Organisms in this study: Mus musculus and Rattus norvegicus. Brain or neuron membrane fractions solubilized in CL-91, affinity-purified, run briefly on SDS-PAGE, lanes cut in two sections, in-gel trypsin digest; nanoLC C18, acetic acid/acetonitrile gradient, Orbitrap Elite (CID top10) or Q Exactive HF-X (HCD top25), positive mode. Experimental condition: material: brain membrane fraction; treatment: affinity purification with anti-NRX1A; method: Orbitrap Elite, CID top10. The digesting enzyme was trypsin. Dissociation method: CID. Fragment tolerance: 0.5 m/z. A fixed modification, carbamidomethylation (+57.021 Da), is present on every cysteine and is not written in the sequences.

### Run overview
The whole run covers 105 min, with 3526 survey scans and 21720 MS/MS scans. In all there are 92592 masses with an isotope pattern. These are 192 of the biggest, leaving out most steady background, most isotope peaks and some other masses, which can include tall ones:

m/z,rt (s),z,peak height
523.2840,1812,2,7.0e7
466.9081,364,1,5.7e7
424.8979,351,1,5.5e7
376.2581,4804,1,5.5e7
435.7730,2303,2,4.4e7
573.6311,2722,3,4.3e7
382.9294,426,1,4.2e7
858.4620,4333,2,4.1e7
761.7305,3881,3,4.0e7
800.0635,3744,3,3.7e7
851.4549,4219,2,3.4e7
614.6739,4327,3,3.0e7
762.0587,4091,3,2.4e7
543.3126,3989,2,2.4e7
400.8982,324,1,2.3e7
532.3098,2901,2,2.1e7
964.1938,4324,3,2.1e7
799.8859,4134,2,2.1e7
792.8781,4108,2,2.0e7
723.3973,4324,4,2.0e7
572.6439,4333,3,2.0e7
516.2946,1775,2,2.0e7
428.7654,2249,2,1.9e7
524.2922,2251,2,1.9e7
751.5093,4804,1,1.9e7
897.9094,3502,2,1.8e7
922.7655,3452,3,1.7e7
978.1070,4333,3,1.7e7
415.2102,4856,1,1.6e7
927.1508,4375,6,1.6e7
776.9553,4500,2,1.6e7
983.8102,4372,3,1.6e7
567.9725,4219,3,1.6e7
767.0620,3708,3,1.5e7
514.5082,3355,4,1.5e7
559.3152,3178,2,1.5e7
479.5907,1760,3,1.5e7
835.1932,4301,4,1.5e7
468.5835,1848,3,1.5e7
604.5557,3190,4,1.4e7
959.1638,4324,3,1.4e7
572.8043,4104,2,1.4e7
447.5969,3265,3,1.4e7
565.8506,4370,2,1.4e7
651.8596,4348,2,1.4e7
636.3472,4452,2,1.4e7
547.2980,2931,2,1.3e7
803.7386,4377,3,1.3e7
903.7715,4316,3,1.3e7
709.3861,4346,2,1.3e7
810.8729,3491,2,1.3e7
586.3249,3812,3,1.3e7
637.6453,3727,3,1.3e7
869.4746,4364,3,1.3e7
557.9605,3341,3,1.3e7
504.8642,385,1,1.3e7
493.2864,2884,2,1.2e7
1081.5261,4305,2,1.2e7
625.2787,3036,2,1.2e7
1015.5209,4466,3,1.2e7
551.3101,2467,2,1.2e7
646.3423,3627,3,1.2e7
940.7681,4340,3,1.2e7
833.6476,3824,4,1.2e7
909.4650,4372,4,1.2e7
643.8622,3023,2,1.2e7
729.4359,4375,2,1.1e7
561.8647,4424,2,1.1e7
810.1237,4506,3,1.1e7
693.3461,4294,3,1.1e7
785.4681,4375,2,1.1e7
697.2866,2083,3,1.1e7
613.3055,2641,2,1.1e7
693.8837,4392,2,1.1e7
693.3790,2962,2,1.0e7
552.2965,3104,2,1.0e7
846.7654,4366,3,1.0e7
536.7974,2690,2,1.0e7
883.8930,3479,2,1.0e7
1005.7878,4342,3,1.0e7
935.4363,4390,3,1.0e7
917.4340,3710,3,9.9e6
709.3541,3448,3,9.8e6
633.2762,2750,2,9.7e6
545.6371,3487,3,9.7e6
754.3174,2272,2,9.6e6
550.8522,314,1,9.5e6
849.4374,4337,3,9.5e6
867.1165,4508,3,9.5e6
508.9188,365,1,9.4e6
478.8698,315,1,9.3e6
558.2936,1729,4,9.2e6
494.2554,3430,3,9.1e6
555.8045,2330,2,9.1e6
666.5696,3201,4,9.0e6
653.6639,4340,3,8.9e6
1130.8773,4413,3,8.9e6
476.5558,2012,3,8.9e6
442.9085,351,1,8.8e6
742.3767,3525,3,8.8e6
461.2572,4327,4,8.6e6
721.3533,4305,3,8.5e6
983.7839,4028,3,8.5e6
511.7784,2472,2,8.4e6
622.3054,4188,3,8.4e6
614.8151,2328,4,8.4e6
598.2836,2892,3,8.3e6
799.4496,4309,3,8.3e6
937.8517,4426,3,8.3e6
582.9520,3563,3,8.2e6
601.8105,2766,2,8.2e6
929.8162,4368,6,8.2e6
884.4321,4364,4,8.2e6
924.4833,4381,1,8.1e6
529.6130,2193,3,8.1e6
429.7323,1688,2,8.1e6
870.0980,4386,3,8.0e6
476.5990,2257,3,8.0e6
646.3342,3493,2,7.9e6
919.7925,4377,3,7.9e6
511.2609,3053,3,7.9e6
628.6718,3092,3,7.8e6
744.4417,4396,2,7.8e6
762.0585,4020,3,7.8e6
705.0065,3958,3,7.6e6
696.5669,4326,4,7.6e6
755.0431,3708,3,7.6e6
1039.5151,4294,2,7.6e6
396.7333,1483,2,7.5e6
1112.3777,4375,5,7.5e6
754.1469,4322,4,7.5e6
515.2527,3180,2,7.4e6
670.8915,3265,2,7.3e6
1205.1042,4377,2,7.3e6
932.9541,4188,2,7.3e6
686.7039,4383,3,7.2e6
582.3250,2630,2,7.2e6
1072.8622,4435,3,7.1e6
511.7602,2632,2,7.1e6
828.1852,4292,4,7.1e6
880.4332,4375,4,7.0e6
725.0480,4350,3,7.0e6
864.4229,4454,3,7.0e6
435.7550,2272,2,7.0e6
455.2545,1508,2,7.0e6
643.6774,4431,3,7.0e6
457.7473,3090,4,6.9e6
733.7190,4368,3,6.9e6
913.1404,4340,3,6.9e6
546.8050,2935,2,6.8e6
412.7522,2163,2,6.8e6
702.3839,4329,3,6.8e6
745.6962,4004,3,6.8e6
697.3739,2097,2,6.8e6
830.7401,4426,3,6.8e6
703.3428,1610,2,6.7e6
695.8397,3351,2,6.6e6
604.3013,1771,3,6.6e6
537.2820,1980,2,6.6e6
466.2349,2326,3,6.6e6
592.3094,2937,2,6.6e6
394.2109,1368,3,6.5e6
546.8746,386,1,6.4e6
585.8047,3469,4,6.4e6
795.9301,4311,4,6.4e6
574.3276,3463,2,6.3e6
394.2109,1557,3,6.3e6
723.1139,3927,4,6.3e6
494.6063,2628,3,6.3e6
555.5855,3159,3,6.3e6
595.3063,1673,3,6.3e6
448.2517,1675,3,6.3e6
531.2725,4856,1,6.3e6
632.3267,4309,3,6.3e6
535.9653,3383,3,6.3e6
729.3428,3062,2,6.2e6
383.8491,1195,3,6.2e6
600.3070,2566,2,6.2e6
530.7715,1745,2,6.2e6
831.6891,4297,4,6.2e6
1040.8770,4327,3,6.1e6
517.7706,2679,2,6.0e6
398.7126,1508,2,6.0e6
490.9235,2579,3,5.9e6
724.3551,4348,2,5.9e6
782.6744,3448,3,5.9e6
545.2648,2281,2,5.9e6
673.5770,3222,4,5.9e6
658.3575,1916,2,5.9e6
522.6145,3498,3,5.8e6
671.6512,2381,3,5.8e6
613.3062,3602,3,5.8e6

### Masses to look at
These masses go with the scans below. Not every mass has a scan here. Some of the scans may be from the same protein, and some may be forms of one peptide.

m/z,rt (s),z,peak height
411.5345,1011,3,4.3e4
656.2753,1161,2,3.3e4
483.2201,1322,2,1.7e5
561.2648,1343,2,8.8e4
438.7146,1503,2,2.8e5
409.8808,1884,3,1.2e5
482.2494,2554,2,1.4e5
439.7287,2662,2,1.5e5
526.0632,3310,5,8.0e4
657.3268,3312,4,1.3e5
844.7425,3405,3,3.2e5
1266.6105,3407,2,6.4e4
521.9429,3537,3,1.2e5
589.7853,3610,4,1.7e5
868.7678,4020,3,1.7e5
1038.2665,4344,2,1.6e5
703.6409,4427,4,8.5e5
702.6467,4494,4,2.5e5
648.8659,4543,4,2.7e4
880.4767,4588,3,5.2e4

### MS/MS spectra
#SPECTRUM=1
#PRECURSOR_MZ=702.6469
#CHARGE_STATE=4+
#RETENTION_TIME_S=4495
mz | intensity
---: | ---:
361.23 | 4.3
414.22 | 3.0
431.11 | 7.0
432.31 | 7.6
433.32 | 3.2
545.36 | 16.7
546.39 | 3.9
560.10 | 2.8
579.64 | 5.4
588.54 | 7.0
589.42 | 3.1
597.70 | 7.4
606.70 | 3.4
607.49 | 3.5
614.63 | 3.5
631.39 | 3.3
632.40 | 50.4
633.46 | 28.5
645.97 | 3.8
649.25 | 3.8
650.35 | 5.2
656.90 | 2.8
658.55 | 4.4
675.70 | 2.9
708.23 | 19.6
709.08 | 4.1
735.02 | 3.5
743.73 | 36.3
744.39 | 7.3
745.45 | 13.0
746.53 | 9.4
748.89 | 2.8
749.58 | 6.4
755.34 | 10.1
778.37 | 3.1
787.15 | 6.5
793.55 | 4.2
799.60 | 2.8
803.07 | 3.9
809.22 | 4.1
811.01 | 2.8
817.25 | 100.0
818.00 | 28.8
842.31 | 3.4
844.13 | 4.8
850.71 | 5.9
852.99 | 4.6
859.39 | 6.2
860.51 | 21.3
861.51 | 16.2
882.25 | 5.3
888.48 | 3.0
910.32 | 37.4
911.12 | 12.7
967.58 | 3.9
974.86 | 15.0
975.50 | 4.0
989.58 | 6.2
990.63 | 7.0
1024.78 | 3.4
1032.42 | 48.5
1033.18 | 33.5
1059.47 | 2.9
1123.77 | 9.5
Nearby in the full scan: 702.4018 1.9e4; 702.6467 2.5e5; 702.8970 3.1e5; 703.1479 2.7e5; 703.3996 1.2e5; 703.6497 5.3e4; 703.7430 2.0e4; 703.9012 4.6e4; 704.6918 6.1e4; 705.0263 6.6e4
First choice: SKSPLPLTLQHLVAFWEDISLATIK
ID confidence: confident, 99%
From: E3 ubiquitin-protein ligase MYCBP2 (Mycbp2, Q7TPH6)
Fragment annotation: 817.25 is b15++; 632.40 is y6; 1032.42 is b18++; 910.32 is b16++; 743.73 is b14++; 860.51 is y8; 708.23 is b13++; 545.36 is y5; 974.86 is b17++; 745.45 is y7; 755.34 is b20+++; 432.31 is y4; 989.58 is y9; 658.55 is b12++; 361.23 is y3; 546.39 is y5 13C

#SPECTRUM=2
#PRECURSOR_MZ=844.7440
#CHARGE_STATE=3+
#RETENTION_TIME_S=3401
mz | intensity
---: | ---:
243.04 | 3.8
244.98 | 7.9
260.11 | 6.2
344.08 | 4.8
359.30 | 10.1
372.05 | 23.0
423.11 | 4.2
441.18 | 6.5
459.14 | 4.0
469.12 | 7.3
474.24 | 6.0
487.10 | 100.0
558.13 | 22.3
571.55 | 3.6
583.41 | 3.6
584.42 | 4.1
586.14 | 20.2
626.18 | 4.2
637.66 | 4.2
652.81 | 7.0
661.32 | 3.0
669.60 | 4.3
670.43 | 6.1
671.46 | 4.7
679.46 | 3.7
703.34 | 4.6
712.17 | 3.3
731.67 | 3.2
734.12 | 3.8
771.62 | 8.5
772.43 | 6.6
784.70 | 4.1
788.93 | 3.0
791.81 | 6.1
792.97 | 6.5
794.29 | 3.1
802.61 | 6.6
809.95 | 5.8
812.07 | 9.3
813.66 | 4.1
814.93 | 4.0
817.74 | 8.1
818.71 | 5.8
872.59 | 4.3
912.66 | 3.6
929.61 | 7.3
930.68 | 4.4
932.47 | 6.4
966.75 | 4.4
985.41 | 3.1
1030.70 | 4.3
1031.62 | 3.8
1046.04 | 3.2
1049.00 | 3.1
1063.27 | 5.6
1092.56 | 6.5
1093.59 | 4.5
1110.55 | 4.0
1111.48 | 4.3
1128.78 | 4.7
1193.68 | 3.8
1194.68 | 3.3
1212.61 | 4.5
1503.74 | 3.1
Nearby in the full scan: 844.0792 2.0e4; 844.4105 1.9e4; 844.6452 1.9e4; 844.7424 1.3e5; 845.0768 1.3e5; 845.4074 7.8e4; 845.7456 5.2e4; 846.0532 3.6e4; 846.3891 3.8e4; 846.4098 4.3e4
First choice: (+42.01)-TDIHSSYTYTGSM(+15.99)TSATSPIILK
ID confidence: confident, 99%
From: Isoform 3 of Catenin alpha-2 (Ctnna2, Q61301-3)
Fragment annotation: 372.05 is b3; 771.62 is y7; 929.61 is y9; 802.61 is b14++; 260.11 is y2; 670.43 is y6; 474.24 is b8++; 344.08 is a3; 930.68 is y9 13C; 1030.70 is y10; 1110.55 is b9; 583.41 is y5; 661.32 is y13++

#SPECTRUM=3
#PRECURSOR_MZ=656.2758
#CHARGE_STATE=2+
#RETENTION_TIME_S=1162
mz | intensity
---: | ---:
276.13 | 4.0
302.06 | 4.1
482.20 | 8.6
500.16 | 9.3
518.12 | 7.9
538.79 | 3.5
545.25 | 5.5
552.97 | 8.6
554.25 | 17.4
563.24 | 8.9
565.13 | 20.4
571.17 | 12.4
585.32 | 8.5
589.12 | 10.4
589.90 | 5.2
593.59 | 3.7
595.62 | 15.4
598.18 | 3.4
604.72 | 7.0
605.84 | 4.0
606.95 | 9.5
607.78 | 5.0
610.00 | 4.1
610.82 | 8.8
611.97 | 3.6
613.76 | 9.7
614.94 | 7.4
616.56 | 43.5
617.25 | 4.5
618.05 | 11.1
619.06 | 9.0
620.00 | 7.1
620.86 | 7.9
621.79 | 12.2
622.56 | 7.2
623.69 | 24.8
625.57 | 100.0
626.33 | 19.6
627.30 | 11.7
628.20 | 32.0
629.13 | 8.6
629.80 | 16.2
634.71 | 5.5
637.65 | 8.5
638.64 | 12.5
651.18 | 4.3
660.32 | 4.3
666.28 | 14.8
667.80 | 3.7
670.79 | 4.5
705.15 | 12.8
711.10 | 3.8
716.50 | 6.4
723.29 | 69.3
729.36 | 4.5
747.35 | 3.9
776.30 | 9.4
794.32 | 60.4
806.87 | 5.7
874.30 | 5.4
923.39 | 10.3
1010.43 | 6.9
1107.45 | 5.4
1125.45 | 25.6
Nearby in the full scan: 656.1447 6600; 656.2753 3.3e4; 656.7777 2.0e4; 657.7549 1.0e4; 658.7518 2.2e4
First choice: SVDSEAGTCETR
ID confidence: confident, 99%
From: Regulating synaptic membrane exocytosis 1 (Rims1, A0A668KL79)
Fragment annotation: 723.29 is y6; 794.32 is y7; 628.20 is b7-H2O; 1125.45 is y10; 565.13 is y4; 554.25 is y10-H2O++; 666.28 is y5; 571.17 is b6-H2O; 589.12 is b6; 923.39 is y8; 776.30 is y7-H2O; 500.16 is b5-H2O; 563.24 is y10++; 629.13 is b7-H2O 13C; 518.12 is b5; 1010.43 is y9; 1107.45 is y10-H2O; 729.36 is b8-H2O; 302.06 is b3; 276.13 is y2; 747.35 is b8

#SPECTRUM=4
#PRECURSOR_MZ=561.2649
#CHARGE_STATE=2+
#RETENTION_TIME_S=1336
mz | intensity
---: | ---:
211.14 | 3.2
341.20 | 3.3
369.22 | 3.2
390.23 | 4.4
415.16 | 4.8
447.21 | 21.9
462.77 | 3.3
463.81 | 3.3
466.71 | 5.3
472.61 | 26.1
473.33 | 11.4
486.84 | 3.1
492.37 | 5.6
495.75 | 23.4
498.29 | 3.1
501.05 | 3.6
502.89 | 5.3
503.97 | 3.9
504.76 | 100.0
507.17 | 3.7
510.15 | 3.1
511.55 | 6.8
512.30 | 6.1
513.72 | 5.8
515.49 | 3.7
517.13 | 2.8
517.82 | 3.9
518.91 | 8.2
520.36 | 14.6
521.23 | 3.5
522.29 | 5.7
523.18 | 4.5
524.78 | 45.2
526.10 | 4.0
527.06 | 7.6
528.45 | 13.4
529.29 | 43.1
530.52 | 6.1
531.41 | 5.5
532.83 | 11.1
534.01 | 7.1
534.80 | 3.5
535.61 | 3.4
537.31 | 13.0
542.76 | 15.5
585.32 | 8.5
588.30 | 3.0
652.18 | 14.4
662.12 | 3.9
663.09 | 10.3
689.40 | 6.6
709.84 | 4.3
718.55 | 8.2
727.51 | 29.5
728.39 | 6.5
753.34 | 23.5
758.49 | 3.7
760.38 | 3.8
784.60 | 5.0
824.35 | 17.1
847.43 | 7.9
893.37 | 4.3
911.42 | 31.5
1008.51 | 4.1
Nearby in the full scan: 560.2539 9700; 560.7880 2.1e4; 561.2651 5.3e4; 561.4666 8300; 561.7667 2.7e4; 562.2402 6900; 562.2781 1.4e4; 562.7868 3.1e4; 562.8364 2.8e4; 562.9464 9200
First choice: LPSATDM(+15.99)QSR
ID confidence: confident, 99%
From: E3 ubiquitin-protein ligase MYCBP2 (Mycbp2, Q7TPH6)
Fragment annotation: 504.76 is y9++; 911.42 is y8; 753.34 is y6; 495.75 is y9-H2O++; 447.21 is y8-H2O++; 824.35 is y7; 652.18 is y5; 537.31 is y4; 585.32 is b6; 390.23 is y3; 893.37 is y8-H2O; 1008.51 is y9; 341.20 is a4; 211.14 is b2; 369.22 is b4

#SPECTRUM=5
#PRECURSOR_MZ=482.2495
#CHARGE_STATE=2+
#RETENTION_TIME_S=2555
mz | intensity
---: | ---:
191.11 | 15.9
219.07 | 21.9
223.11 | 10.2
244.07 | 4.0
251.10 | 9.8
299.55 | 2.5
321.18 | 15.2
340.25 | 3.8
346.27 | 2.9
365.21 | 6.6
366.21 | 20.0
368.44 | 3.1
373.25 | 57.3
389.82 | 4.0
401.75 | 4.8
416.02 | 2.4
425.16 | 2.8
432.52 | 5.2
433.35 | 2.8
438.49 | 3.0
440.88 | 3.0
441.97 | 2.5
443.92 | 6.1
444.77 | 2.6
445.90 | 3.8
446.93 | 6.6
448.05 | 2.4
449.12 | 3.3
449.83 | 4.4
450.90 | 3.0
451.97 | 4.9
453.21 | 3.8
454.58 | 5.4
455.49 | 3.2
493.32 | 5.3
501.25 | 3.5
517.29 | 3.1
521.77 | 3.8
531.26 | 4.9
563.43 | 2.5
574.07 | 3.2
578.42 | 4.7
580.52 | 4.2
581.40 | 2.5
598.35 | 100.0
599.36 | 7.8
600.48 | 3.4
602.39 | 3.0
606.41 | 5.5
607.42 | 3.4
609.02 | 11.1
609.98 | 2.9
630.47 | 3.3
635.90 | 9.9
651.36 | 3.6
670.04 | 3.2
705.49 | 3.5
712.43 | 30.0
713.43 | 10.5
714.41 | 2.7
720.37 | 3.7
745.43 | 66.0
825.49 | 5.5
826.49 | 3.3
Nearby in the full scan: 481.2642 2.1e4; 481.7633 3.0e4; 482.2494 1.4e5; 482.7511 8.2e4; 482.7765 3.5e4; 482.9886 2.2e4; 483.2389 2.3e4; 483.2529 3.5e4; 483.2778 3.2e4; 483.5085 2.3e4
First choice: AFFPQEPK
ID confidence: confident, 99%
From: E3 ubiquitin-protein ligase MYCBP2 (Mycbp2, Q7TPH6)
Fragment annotation: 598.35 is y5; 745.43 is y6; 373.25 is y3; 219.07 is b2; 366.21 is b3; 191.11 is a2; 251.10 is y4++; 599.36 is y5 13C; 720.37 is b6; 501.25 is y4

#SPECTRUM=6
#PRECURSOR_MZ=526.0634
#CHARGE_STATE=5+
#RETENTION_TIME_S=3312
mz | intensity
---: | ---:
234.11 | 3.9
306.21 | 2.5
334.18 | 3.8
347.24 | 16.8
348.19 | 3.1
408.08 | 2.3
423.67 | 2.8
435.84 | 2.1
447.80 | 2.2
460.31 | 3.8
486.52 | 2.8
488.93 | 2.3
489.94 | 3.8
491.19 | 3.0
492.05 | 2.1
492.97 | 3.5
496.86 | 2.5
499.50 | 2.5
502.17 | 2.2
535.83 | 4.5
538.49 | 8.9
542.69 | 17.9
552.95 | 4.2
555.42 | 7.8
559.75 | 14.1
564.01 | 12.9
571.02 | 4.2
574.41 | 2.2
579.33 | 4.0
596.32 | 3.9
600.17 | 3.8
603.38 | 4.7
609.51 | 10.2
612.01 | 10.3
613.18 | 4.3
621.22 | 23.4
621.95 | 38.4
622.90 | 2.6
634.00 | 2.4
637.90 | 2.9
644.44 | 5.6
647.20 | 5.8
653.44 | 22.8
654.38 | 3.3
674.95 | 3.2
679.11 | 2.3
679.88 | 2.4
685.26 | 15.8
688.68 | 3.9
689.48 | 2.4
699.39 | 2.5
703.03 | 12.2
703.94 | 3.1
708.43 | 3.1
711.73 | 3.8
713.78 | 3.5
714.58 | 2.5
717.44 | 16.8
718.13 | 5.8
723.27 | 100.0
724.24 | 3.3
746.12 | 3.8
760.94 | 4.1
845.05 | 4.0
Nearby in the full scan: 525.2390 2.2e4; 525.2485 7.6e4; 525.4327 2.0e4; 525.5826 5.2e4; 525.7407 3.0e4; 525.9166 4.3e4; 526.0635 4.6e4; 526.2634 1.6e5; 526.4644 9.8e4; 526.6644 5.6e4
First choice: (-17.03)-QSDHQFLHQSNVFHHINNILSK
ID confidence: confident, 99%
From: E3 ubiquitin-protein ligase MYCBP2 (Mycbp2, Q7TPH6)
Fragment annotation: 723.27 is b18+++; 653.44 is b11++; 347.24 is y3; 685.26 is b17+++; 564.01 is b14+++; 703.03 is b12++; 612.01 is y10++; 609.51 is b15+++; 538.49 is y9++; 579.33 is b5; 234.11 is y2; 460.31 is y4; 574.41 is y5

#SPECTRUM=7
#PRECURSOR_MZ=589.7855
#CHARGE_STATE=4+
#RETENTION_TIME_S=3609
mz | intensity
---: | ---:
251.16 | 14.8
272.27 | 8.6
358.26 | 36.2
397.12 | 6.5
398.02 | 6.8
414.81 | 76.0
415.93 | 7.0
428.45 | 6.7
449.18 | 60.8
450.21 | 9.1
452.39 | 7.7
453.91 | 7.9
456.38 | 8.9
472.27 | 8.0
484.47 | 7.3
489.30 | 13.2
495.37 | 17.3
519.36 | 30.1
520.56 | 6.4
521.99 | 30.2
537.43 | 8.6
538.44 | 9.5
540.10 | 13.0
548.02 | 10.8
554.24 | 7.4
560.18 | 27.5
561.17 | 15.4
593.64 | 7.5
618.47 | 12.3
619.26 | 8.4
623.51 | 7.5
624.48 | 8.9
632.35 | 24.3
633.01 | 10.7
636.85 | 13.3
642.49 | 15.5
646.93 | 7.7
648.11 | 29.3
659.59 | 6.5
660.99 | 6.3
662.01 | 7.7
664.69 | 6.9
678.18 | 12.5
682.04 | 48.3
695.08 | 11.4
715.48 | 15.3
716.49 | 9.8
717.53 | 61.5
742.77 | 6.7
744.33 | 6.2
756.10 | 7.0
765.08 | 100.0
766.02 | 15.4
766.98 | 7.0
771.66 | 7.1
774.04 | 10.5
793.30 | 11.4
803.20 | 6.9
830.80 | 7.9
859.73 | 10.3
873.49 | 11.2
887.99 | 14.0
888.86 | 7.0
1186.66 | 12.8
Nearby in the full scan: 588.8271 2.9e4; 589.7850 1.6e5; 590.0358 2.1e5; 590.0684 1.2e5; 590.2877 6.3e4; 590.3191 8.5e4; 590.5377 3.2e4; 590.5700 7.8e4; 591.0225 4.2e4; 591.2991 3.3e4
First choice: (-17.03)-QVFKEEEEAIKVDLHEGCGR
ID confidence: confident, 99%
From: E3 ubiquitin-protein ligase MYCBP2 (Mycbp2, Q7TPH6)
Fragment annotation: 765.08 is b13++; 414.81 is y7++; 449.18 is y4; 358.26 is b3; 521.99 is y9++; 495.37 is y13+++; 642.49 is y11++; 715.48 is y6; 636.85 is b16+++; 1186.66 is b10; 678.18 is y12++; 873.49 is b7; 538.44 is y14+++; 450.21 is y4 13C; 624.48 is y16+++; 537.43 is b9++; 452.39 is y12+++; 756.10 is b13-H2O++; 742.77 is y13++; 744.33 is b6

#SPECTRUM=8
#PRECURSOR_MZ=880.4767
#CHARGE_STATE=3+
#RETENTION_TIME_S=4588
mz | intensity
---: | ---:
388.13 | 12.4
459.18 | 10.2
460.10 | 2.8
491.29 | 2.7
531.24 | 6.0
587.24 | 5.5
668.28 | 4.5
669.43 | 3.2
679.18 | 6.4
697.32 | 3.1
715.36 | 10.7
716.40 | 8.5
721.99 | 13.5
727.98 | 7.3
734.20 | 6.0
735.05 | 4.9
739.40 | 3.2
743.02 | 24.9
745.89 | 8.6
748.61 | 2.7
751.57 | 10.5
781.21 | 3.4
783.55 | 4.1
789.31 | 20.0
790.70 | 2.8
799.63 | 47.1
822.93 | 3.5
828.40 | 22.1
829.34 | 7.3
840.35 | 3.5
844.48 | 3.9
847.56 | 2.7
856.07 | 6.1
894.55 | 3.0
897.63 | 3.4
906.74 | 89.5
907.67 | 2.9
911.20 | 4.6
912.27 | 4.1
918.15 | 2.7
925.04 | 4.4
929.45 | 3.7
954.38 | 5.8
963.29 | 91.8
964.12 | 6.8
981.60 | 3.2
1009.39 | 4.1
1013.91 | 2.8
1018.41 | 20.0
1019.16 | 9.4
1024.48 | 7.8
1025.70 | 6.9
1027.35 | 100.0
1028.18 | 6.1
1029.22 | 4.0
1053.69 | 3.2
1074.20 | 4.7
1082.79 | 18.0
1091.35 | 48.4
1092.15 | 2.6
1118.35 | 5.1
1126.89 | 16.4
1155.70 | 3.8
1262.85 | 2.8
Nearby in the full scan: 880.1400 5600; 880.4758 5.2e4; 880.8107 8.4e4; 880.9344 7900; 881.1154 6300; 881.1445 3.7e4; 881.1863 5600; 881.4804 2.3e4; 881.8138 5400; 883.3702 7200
First choice: (-17.03)-QYLAQQLTLLQDLFSLLHTASPR
ID confidence: confident, 99%
From: E3 ubiquitin-protein ligase MYCBP2 (Mycbp2, Q7TPH6)
Fragment annotation: 1027.35 is y18++; 963.29 is y17++; 906.74 is y16++; 1091.35 is y19++; 799.63 is y14++; 743.02 is y13++; 828.40 is b7; 1018.41 is y18-H2O++ or y18-NH3++; 789.31 is y21+++; 1126.89 is y20++; 388.13 is b3; 715.36 is b6; 751.57 is y20+++; 459.18 is b4; 1024.48 is b9-H2O; 829.34 is b7 13C; 856.07 is y15++; 531.24 is y5; 587.24 is b5; 668.28 is y6; 1155.70 is b10; 929.45 is b8; 981.60 is y9; 697.32 is b6-H2O; 894.55 is y8; 460.10 is b4 13C

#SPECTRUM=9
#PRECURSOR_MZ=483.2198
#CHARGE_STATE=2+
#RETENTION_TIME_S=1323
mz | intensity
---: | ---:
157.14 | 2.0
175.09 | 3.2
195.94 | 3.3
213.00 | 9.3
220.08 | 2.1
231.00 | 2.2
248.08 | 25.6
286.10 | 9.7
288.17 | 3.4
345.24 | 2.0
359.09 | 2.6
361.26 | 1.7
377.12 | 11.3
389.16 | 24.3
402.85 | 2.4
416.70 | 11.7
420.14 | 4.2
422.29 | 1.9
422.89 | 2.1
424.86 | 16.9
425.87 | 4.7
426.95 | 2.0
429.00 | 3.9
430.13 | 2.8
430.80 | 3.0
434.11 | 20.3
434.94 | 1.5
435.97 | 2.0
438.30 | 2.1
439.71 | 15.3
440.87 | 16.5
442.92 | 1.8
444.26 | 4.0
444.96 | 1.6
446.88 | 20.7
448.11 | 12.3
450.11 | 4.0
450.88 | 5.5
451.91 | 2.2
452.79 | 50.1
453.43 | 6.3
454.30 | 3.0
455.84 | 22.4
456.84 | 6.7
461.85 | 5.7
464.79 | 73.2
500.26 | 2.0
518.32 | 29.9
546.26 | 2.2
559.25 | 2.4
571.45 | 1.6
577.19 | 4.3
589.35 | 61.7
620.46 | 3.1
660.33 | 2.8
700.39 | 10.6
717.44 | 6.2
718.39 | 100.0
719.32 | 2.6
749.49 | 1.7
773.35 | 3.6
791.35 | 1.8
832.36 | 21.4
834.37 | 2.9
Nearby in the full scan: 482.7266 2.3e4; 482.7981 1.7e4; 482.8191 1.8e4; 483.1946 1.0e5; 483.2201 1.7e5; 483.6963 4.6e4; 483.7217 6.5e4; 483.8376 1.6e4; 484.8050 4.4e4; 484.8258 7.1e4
First choice: SCEAETLR
ID confidence: confident, 99%
From: E3 ubiquitin-protein ligase MYCBP2 (Mycbp2, Q7TPH6)
Fragment annotation: 718.39 is y6; 589.35 is y5; 518.32 is y4; 248.08 is b2; 389.16 is y3; 439.71 is y7++; 377.12 is b3; 700.39 is y6-H2O; 577.19 is b5; 420.14 is a4; 773.35 is b7-H2O; 288.17 is y2; 175.09 is y1; 660.33 is b6-H2O; 359.09 is b3-H2O; 719.32 is y6 13C; 559.25 is b5-H2O; 220.08 is a2; 157.14 is y1-H2O; 500.26 is y4-H2O; 791.35 is b7

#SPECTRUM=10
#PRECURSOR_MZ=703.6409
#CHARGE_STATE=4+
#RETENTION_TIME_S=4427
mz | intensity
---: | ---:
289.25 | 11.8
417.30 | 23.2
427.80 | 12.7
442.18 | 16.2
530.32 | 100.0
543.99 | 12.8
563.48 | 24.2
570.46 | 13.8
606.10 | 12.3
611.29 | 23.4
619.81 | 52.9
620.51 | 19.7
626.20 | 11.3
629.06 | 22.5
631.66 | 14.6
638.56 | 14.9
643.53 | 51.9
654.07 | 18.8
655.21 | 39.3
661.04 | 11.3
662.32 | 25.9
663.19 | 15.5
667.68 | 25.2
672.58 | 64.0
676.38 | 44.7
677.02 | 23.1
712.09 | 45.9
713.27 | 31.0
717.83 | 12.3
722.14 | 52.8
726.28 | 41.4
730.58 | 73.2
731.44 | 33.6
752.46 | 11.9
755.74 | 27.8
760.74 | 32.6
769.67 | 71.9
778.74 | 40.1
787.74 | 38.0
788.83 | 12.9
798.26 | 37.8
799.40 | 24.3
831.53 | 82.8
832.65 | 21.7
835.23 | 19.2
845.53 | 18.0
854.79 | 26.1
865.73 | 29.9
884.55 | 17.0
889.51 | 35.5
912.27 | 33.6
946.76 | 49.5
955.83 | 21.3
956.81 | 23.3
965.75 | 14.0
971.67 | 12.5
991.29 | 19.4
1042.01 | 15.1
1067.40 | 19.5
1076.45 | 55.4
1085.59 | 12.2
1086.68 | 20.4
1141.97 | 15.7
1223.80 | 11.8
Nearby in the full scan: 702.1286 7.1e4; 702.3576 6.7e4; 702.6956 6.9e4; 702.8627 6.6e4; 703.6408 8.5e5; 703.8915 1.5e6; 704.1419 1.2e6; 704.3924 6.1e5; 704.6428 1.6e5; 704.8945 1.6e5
First choice: VKAEVQNLGGELIVSGLDSATSLIQAAK
ID confidence: confident, 99%
From: Isoform 3 of Catenin alpha-2 (Ctnna2, Q61301-3) (or a close relative)
Fragment annotation: 530.32 is y5; 831.53 is y8; 730.58 is y7; 769.67 is b15++ or b7; 619.81 is b12++; 643.53 is y6; 946.76 is b19-H2O++; 676.38 is b13++; 726.28 is b14++; 787.74 is y16++; 798.26 is b16++; 731.44 is y7 13C; 912.27 is b18++; 760.74 is b15-H2O++; 854.79 is b17++; 563.48 is b11++; 417.30 is y4; 832.65 is y8 13C; 955.83 is b19++; 1086.68 is y11-H2O; 991.29 is b20++; 835.23 is y17-H2O++; 845.53 is b17-H2O++; 884.55 is y9-H2O; 1141.97 is b23++; 1042.01 is b21++; 965.75 is y20++; 971.67 is y10-H2O; 752.46 is b7-NH3; 289.25 is y3

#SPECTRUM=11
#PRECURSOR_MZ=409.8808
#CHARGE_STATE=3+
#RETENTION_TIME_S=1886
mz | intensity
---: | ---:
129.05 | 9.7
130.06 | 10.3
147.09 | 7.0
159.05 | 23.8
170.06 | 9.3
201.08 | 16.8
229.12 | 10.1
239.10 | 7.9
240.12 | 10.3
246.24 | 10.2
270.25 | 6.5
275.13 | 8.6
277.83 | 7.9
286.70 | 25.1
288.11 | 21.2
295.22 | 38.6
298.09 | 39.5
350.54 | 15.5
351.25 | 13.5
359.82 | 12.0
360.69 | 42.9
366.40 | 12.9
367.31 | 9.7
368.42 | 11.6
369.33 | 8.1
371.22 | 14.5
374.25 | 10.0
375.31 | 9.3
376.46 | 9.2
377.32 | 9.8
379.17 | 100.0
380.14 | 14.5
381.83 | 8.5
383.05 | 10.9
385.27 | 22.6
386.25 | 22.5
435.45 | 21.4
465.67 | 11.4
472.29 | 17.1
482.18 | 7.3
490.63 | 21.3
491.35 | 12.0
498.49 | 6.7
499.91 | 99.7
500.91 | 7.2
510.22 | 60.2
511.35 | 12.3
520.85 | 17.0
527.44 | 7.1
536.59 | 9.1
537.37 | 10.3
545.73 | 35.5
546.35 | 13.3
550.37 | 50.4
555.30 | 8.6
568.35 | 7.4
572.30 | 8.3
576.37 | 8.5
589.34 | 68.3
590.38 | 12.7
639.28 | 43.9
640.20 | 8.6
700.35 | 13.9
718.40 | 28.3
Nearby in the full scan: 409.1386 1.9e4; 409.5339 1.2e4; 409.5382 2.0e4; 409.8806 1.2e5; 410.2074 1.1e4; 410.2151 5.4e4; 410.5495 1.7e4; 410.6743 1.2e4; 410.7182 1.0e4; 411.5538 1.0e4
First choice: HCVLEWQKK
ID confidence: confident, 99%
From: E3 ubiquitin-protein ligase MYCBP2 (Mycbp2, Q7TPH6)
Fragment annotation: 379.17 is b3-H2O; 589.34 is y4; 510.22 is b4; 639.28 is b5; 298.09 is b2; 295.22 is y4++; 545.73 is y8++; 718.40 is y5; 159.05 is imm(W); 385.27 is y3-H2O; 380.14 is b3-H2O 13C; 590.38 is y4 13C; 511.35 is b4 13C; 359.82 is y5++; 465.67 is y7++; 130.06 is y1-NH3; 129.05 is y1-H2O; 640.20 is b5 13C; 275.13 is y2; 277.83 is y6+++; 147.09 is y1; 270.25 is a2

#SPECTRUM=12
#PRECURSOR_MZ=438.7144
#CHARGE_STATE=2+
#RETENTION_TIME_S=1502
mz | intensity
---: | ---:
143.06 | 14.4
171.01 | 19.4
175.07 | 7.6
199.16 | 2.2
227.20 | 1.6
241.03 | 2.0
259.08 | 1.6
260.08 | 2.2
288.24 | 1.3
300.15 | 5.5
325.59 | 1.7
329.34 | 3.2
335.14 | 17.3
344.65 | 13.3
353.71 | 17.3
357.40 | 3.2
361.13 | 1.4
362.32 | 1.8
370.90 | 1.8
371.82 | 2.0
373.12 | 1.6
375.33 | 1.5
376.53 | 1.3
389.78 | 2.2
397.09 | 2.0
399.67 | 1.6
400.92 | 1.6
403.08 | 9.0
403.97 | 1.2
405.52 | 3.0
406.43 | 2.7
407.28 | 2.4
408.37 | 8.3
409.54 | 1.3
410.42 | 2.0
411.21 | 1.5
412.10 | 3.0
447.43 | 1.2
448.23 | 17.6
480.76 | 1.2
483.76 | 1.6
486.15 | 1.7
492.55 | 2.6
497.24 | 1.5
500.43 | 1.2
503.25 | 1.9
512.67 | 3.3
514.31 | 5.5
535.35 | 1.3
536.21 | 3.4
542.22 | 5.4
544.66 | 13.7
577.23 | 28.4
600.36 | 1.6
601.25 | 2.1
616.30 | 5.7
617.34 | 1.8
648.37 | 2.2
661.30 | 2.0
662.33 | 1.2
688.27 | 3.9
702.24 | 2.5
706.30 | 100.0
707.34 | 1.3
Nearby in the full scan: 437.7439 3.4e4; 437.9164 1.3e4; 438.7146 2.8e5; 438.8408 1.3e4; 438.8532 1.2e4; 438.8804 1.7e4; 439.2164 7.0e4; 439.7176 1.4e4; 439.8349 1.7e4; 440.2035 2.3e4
First choice: AVEELCR
ID confidence: confident, 99%
From: E3 ubiquitin-protein ligase MYCBP2 (Mycbp2, Q7TPH6)
Fragment annotation: 706.30 is y5; 577.23 is y4; 171.01 is b2; 448.23 is y3; 335.14 is y2; 353.71 is y5++; 143.06 is a2; 344.65 is y5-H2O++; 403.08 is y6++; 175.07 is y1; 300.15 is b3; 542.22 is b5; 688.27 is y5-H2O; 702.24 is b6; 707.34 is y5 13C

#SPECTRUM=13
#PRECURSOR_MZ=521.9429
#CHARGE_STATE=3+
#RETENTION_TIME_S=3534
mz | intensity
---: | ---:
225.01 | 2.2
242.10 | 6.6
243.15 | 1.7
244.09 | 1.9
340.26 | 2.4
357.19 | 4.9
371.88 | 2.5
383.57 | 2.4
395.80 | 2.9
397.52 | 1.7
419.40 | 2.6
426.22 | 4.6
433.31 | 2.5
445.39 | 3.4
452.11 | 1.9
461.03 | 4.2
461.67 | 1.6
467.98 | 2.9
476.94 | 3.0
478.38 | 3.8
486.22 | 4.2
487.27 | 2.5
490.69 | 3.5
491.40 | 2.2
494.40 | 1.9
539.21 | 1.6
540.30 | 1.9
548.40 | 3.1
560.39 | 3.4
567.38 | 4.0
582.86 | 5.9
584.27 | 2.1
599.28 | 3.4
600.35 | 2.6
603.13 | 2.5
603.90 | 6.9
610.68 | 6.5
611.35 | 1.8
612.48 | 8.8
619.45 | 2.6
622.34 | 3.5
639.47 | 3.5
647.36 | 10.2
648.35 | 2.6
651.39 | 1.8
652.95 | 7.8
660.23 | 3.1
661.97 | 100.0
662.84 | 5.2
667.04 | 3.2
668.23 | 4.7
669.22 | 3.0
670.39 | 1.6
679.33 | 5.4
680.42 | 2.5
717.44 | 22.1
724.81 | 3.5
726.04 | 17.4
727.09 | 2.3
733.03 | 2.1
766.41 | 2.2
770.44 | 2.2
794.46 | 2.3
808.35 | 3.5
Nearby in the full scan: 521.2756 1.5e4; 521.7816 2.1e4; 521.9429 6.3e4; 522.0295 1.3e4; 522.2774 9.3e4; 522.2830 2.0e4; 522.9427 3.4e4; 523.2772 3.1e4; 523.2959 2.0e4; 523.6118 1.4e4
First choice: IQVQDWFSN(+0.98)GIKK
ID confidence: probable, 95%
From: E3 ubiquitin-protein ligase MYCBP2 (Mycbp2, Q7TPH6)
Fragment annotation: 661.97 is y11++; 726.04 is y12++; 647.36 is y6; 612.48 is y10++; 242.10 is b2; 445.39 is y4; 648.35 is y6 13C; 794.46 is y7; 770.44 is b6; 584.27 is b5

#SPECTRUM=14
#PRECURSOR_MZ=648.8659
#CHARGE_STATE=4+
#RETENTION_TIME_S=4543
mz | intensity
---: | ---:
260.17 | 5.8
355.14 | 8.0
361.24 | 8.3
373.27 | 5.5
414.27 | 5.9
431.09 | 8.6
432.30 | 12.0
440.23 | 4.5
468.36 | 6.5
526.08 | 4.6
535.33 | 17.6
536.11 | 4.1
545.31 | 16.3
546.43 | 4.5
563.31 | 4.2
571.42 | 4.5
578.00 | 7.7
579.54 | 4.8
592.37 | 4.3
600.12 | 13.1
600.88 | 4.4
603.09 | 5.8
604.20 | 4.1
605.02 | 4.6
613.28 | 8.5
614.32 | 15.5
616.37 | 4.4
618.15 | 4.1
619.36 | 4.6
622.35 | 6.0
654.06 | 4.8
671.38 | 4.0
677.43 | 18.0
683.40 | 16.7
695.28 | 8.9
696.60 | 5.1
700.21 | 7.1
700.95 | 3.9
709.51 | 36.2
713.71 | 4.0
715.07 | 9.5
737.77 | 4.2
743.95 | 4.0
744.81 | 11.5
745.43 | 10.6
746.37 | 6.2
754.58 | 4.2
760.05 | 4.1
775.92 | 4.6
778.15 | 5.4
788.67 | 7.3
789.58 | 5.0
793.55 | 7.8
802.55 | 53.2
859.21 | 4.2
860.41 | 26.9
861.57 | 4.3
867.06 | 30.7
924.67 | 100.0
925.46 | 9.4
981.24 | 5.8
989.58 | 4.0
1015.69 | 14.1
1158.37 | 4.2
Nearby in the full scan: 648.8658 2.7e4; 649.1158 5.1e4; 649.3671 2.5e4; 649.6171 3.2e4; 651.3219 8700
Compared with scan 1, this peptide measures about 215.12 Da lighter. Shared peaks include scan 1's y3, y4, y5, y7, y8 and y9. Moved by the same mass, divided by the ion's charge: that scan's b15++ to 709.51 (b13++ here), b16++ to 802.55 (b14++ here), b17++ to 867.06 (b15++ here), b18++ to 924.67 (b16++ here).
First choice: SPLPLTLQHLVAFWEDISLATIK
ID confidence: confident, 99%
From: E3 ubiquitin-protein ligase MYCBP2 (Mycbp2, Q7TPH6)
Fragment annotation: 924.67 is b16++; 802.55 is b14++; 709.51 is b13++; 867.06 is b15++; 860.41 is y8; 545.31 is y5; 614.32 is y6-H2O; 1015.69 is b18-H2O++; 600.12 is b11++; 432.30 is y4; 745.43 is y7; 361.24 is y3; 746.37 is y7 13C; 414.27 is y4-H2O; 260.17 is y2; 981.24 is b17++; 373.27 is y7++; 546.43 is y5 13C; 861.57 is y8 13C; 989.58 is y9

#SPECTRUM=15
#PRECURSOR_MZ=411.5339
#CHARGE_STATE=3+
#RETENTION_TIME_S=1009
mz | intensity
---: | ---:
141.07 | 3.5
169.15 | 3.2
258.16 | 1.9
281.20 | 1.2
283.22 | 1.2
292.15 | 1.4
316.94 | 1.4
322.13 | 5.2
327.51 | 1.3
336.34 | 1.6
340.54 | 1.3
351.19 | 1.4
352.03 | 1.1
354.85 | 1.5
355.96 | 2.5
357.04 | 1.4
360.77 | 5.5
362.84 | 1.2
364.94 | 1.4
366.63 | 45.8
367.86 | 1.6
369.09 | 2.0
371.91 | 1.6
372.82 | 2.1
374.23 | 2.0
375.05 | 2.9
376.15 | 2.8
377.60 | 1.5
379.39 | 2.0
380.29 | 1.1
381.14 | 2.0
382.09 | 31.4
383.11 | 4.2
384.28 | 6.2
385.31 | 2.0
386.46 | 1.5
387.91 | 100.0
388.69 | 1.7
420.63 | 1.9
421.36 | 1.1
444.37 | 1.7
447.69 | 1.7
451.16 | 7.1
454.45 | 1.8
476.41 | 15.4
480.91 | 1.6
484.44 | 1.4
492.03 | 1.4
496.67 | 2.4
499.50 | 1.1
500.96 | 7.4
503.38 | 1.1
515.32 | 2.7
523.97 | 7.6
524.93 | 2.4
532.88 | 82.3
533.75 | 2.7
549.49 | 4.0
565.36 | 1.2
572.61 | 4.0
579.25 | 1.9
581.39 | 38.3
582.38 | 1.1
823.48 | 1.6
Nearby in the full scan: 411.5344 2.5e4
First choice: APLKDEQEM(+15.99)R
ID confidence: confident, 99%
From: E3 ubiquitin-protein ligase MYCBP2 (Mycbp2, Q7TPH6)
Fragment annotation: 387.91 is y9+++; 532.88 is y8++; 581.39 is y9++; 476.41 is y7++; 451.16 is y3; 322.13 is y2; 141.07 is a2; 169.15 is b2

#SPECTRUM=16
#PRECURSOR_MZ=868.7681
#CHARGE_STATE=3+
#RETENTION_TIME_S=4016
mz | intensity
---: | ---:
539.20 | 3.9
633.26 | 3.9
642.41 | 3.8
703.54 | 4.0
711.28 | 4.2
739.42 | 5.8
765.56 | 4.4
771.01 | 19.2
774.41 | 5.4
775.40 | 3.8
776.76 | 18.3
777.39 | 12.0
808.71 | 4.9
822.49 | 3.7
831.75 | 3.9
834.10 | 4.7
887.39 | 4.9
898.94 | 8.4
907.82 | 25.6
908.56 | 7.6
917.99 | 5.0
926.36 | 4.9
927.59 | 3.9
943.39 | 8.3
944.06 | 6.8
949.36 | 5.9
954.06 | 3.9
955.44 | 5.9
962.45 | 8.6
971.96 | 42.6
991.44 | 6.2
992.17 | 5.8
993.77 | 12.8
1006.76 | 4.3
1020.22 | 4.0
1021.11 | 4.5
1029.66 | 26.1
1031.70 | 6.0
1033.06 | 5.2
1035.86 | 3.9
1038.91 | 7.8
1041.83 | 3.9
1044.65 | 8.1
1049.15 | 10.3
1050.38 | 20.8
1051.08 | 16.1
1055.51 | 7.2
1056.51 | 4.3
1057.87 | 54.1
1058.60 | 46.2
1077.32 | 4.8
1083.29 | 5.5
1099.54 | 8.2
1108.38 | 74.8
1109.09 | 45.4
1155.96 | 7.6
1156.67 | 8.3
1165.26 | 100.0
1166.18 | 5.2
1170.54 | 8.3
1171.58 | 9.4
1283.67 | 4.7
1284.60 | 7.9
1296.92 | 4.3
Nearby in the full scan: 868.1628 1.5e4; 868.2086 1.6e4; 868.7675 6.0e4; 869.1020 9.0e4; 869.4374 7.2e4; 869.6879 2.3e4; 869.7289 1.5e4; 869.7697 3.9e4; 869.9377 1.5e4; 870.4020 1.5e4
First choice: YILTGDGAGNLFVIDENTGDIHAAK
ID confidence: confident, 99%
From: Cadherin-9 (Cdh9, P70407)
Fragment annotation: 1108.38 is y22++; 1057.87 is y21++; 1058.60 is b11-NH3; 971.96 is y19++; 907.82 is y17++; 776.76 is y23+++; 962.45 is b10; 898.94 is y17-NH3++ or y17-H2O++; 1170.54 is y11; 943.39 is y18++; 1055.51 is y10; 926.36 is y9; 1283.67 is y12; 765.56 is y14++; 1056.51 is y10 13C; 711.28 is y7; 539.20 is y5

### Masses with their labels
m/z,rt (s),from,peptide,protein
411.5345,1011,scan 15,APLKDEQEM(+15.99)R,Mycbp2
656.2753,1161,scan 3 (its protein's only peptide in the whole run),SVDSEAGTCETR,Rims1 (rests on one peptide)
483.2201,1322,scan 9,SCEAETLR,Mycbp2
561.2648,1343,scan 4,LPSATDM(+15.99)QSR,Mycbp2
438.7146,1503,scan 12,AVEELCR,Mycbp2
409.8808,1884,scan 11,HCVLEWQKK,Mycbp2
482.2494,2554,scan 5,AFFPQEPK,Mycbp2
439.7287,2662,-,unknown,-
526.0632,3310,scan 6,(-17.03)-QSDHQFLHQSNVFHHINNILSK,Mycbp2
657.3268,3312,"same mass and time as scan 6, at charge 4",(-17.03)-QSDHQFLHQSNVFHHINNILSK,Mycbp2
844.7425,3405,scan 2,(+42.01)-TDIHSSYTYTGSM(+15.99)TSATSPIILK,Ctnna2
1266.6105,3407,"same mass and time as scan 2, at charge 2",(+42.01)-TDIHSSYTYTGSM(+15.99)TSATSPIILK,Ctnna2
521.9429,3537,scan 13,IQVQDWFSN(+0.98)GIKK,Mycbp2
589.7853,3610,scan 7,(-17.03)-QVFKEEEEAIKVDLHEGCGR,Mycbp2
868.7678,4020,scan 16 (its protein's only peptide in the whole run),YILTGDGAGNLFVIDENTGDIHAAK,Cdh9 (rests on one peptide)
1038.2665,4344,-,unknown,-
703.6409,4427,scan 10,VKAEVQNLGGELIVSGLDSATSLIQAAK,Ctnna2 (or a close relative)
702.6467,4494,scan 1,SKSPLPLTLQHLVAFWEDISLATIK,Mycbp2
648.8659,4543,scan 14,SPLPLTLQHLVAFWEDISLATIK,Mycbp2
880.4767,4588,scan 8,(-17.03)-QYLAQQLTLLQDLFSLLHTASPR,Mycbp2

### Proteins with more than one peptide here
- Scans 1, 4, 5, 6, 7, 8, 9, 11, 12, 13, 14 and 15: 12 peptides of E3 ubiquitin-protein ligase MYCBP2 (Mycbp2, Q7TPH6). These scans cover residues 156-164, 335-347, 1159-1168, 2569-2576, 3046-3055, 3224-3248, 3758-3779, 3890-3896, 3964-3971, 4102-4124 and 4372-4391 of its 4749 residues.
- Scans 2 and 10: 2 peptides of Isoform 3 of Catenin alpha-2 (Ctnna2, Q61301-3). These scans cover residues 2-24 and 808-835 of its 918 residues. 1 of the peptides could also come from a close relative.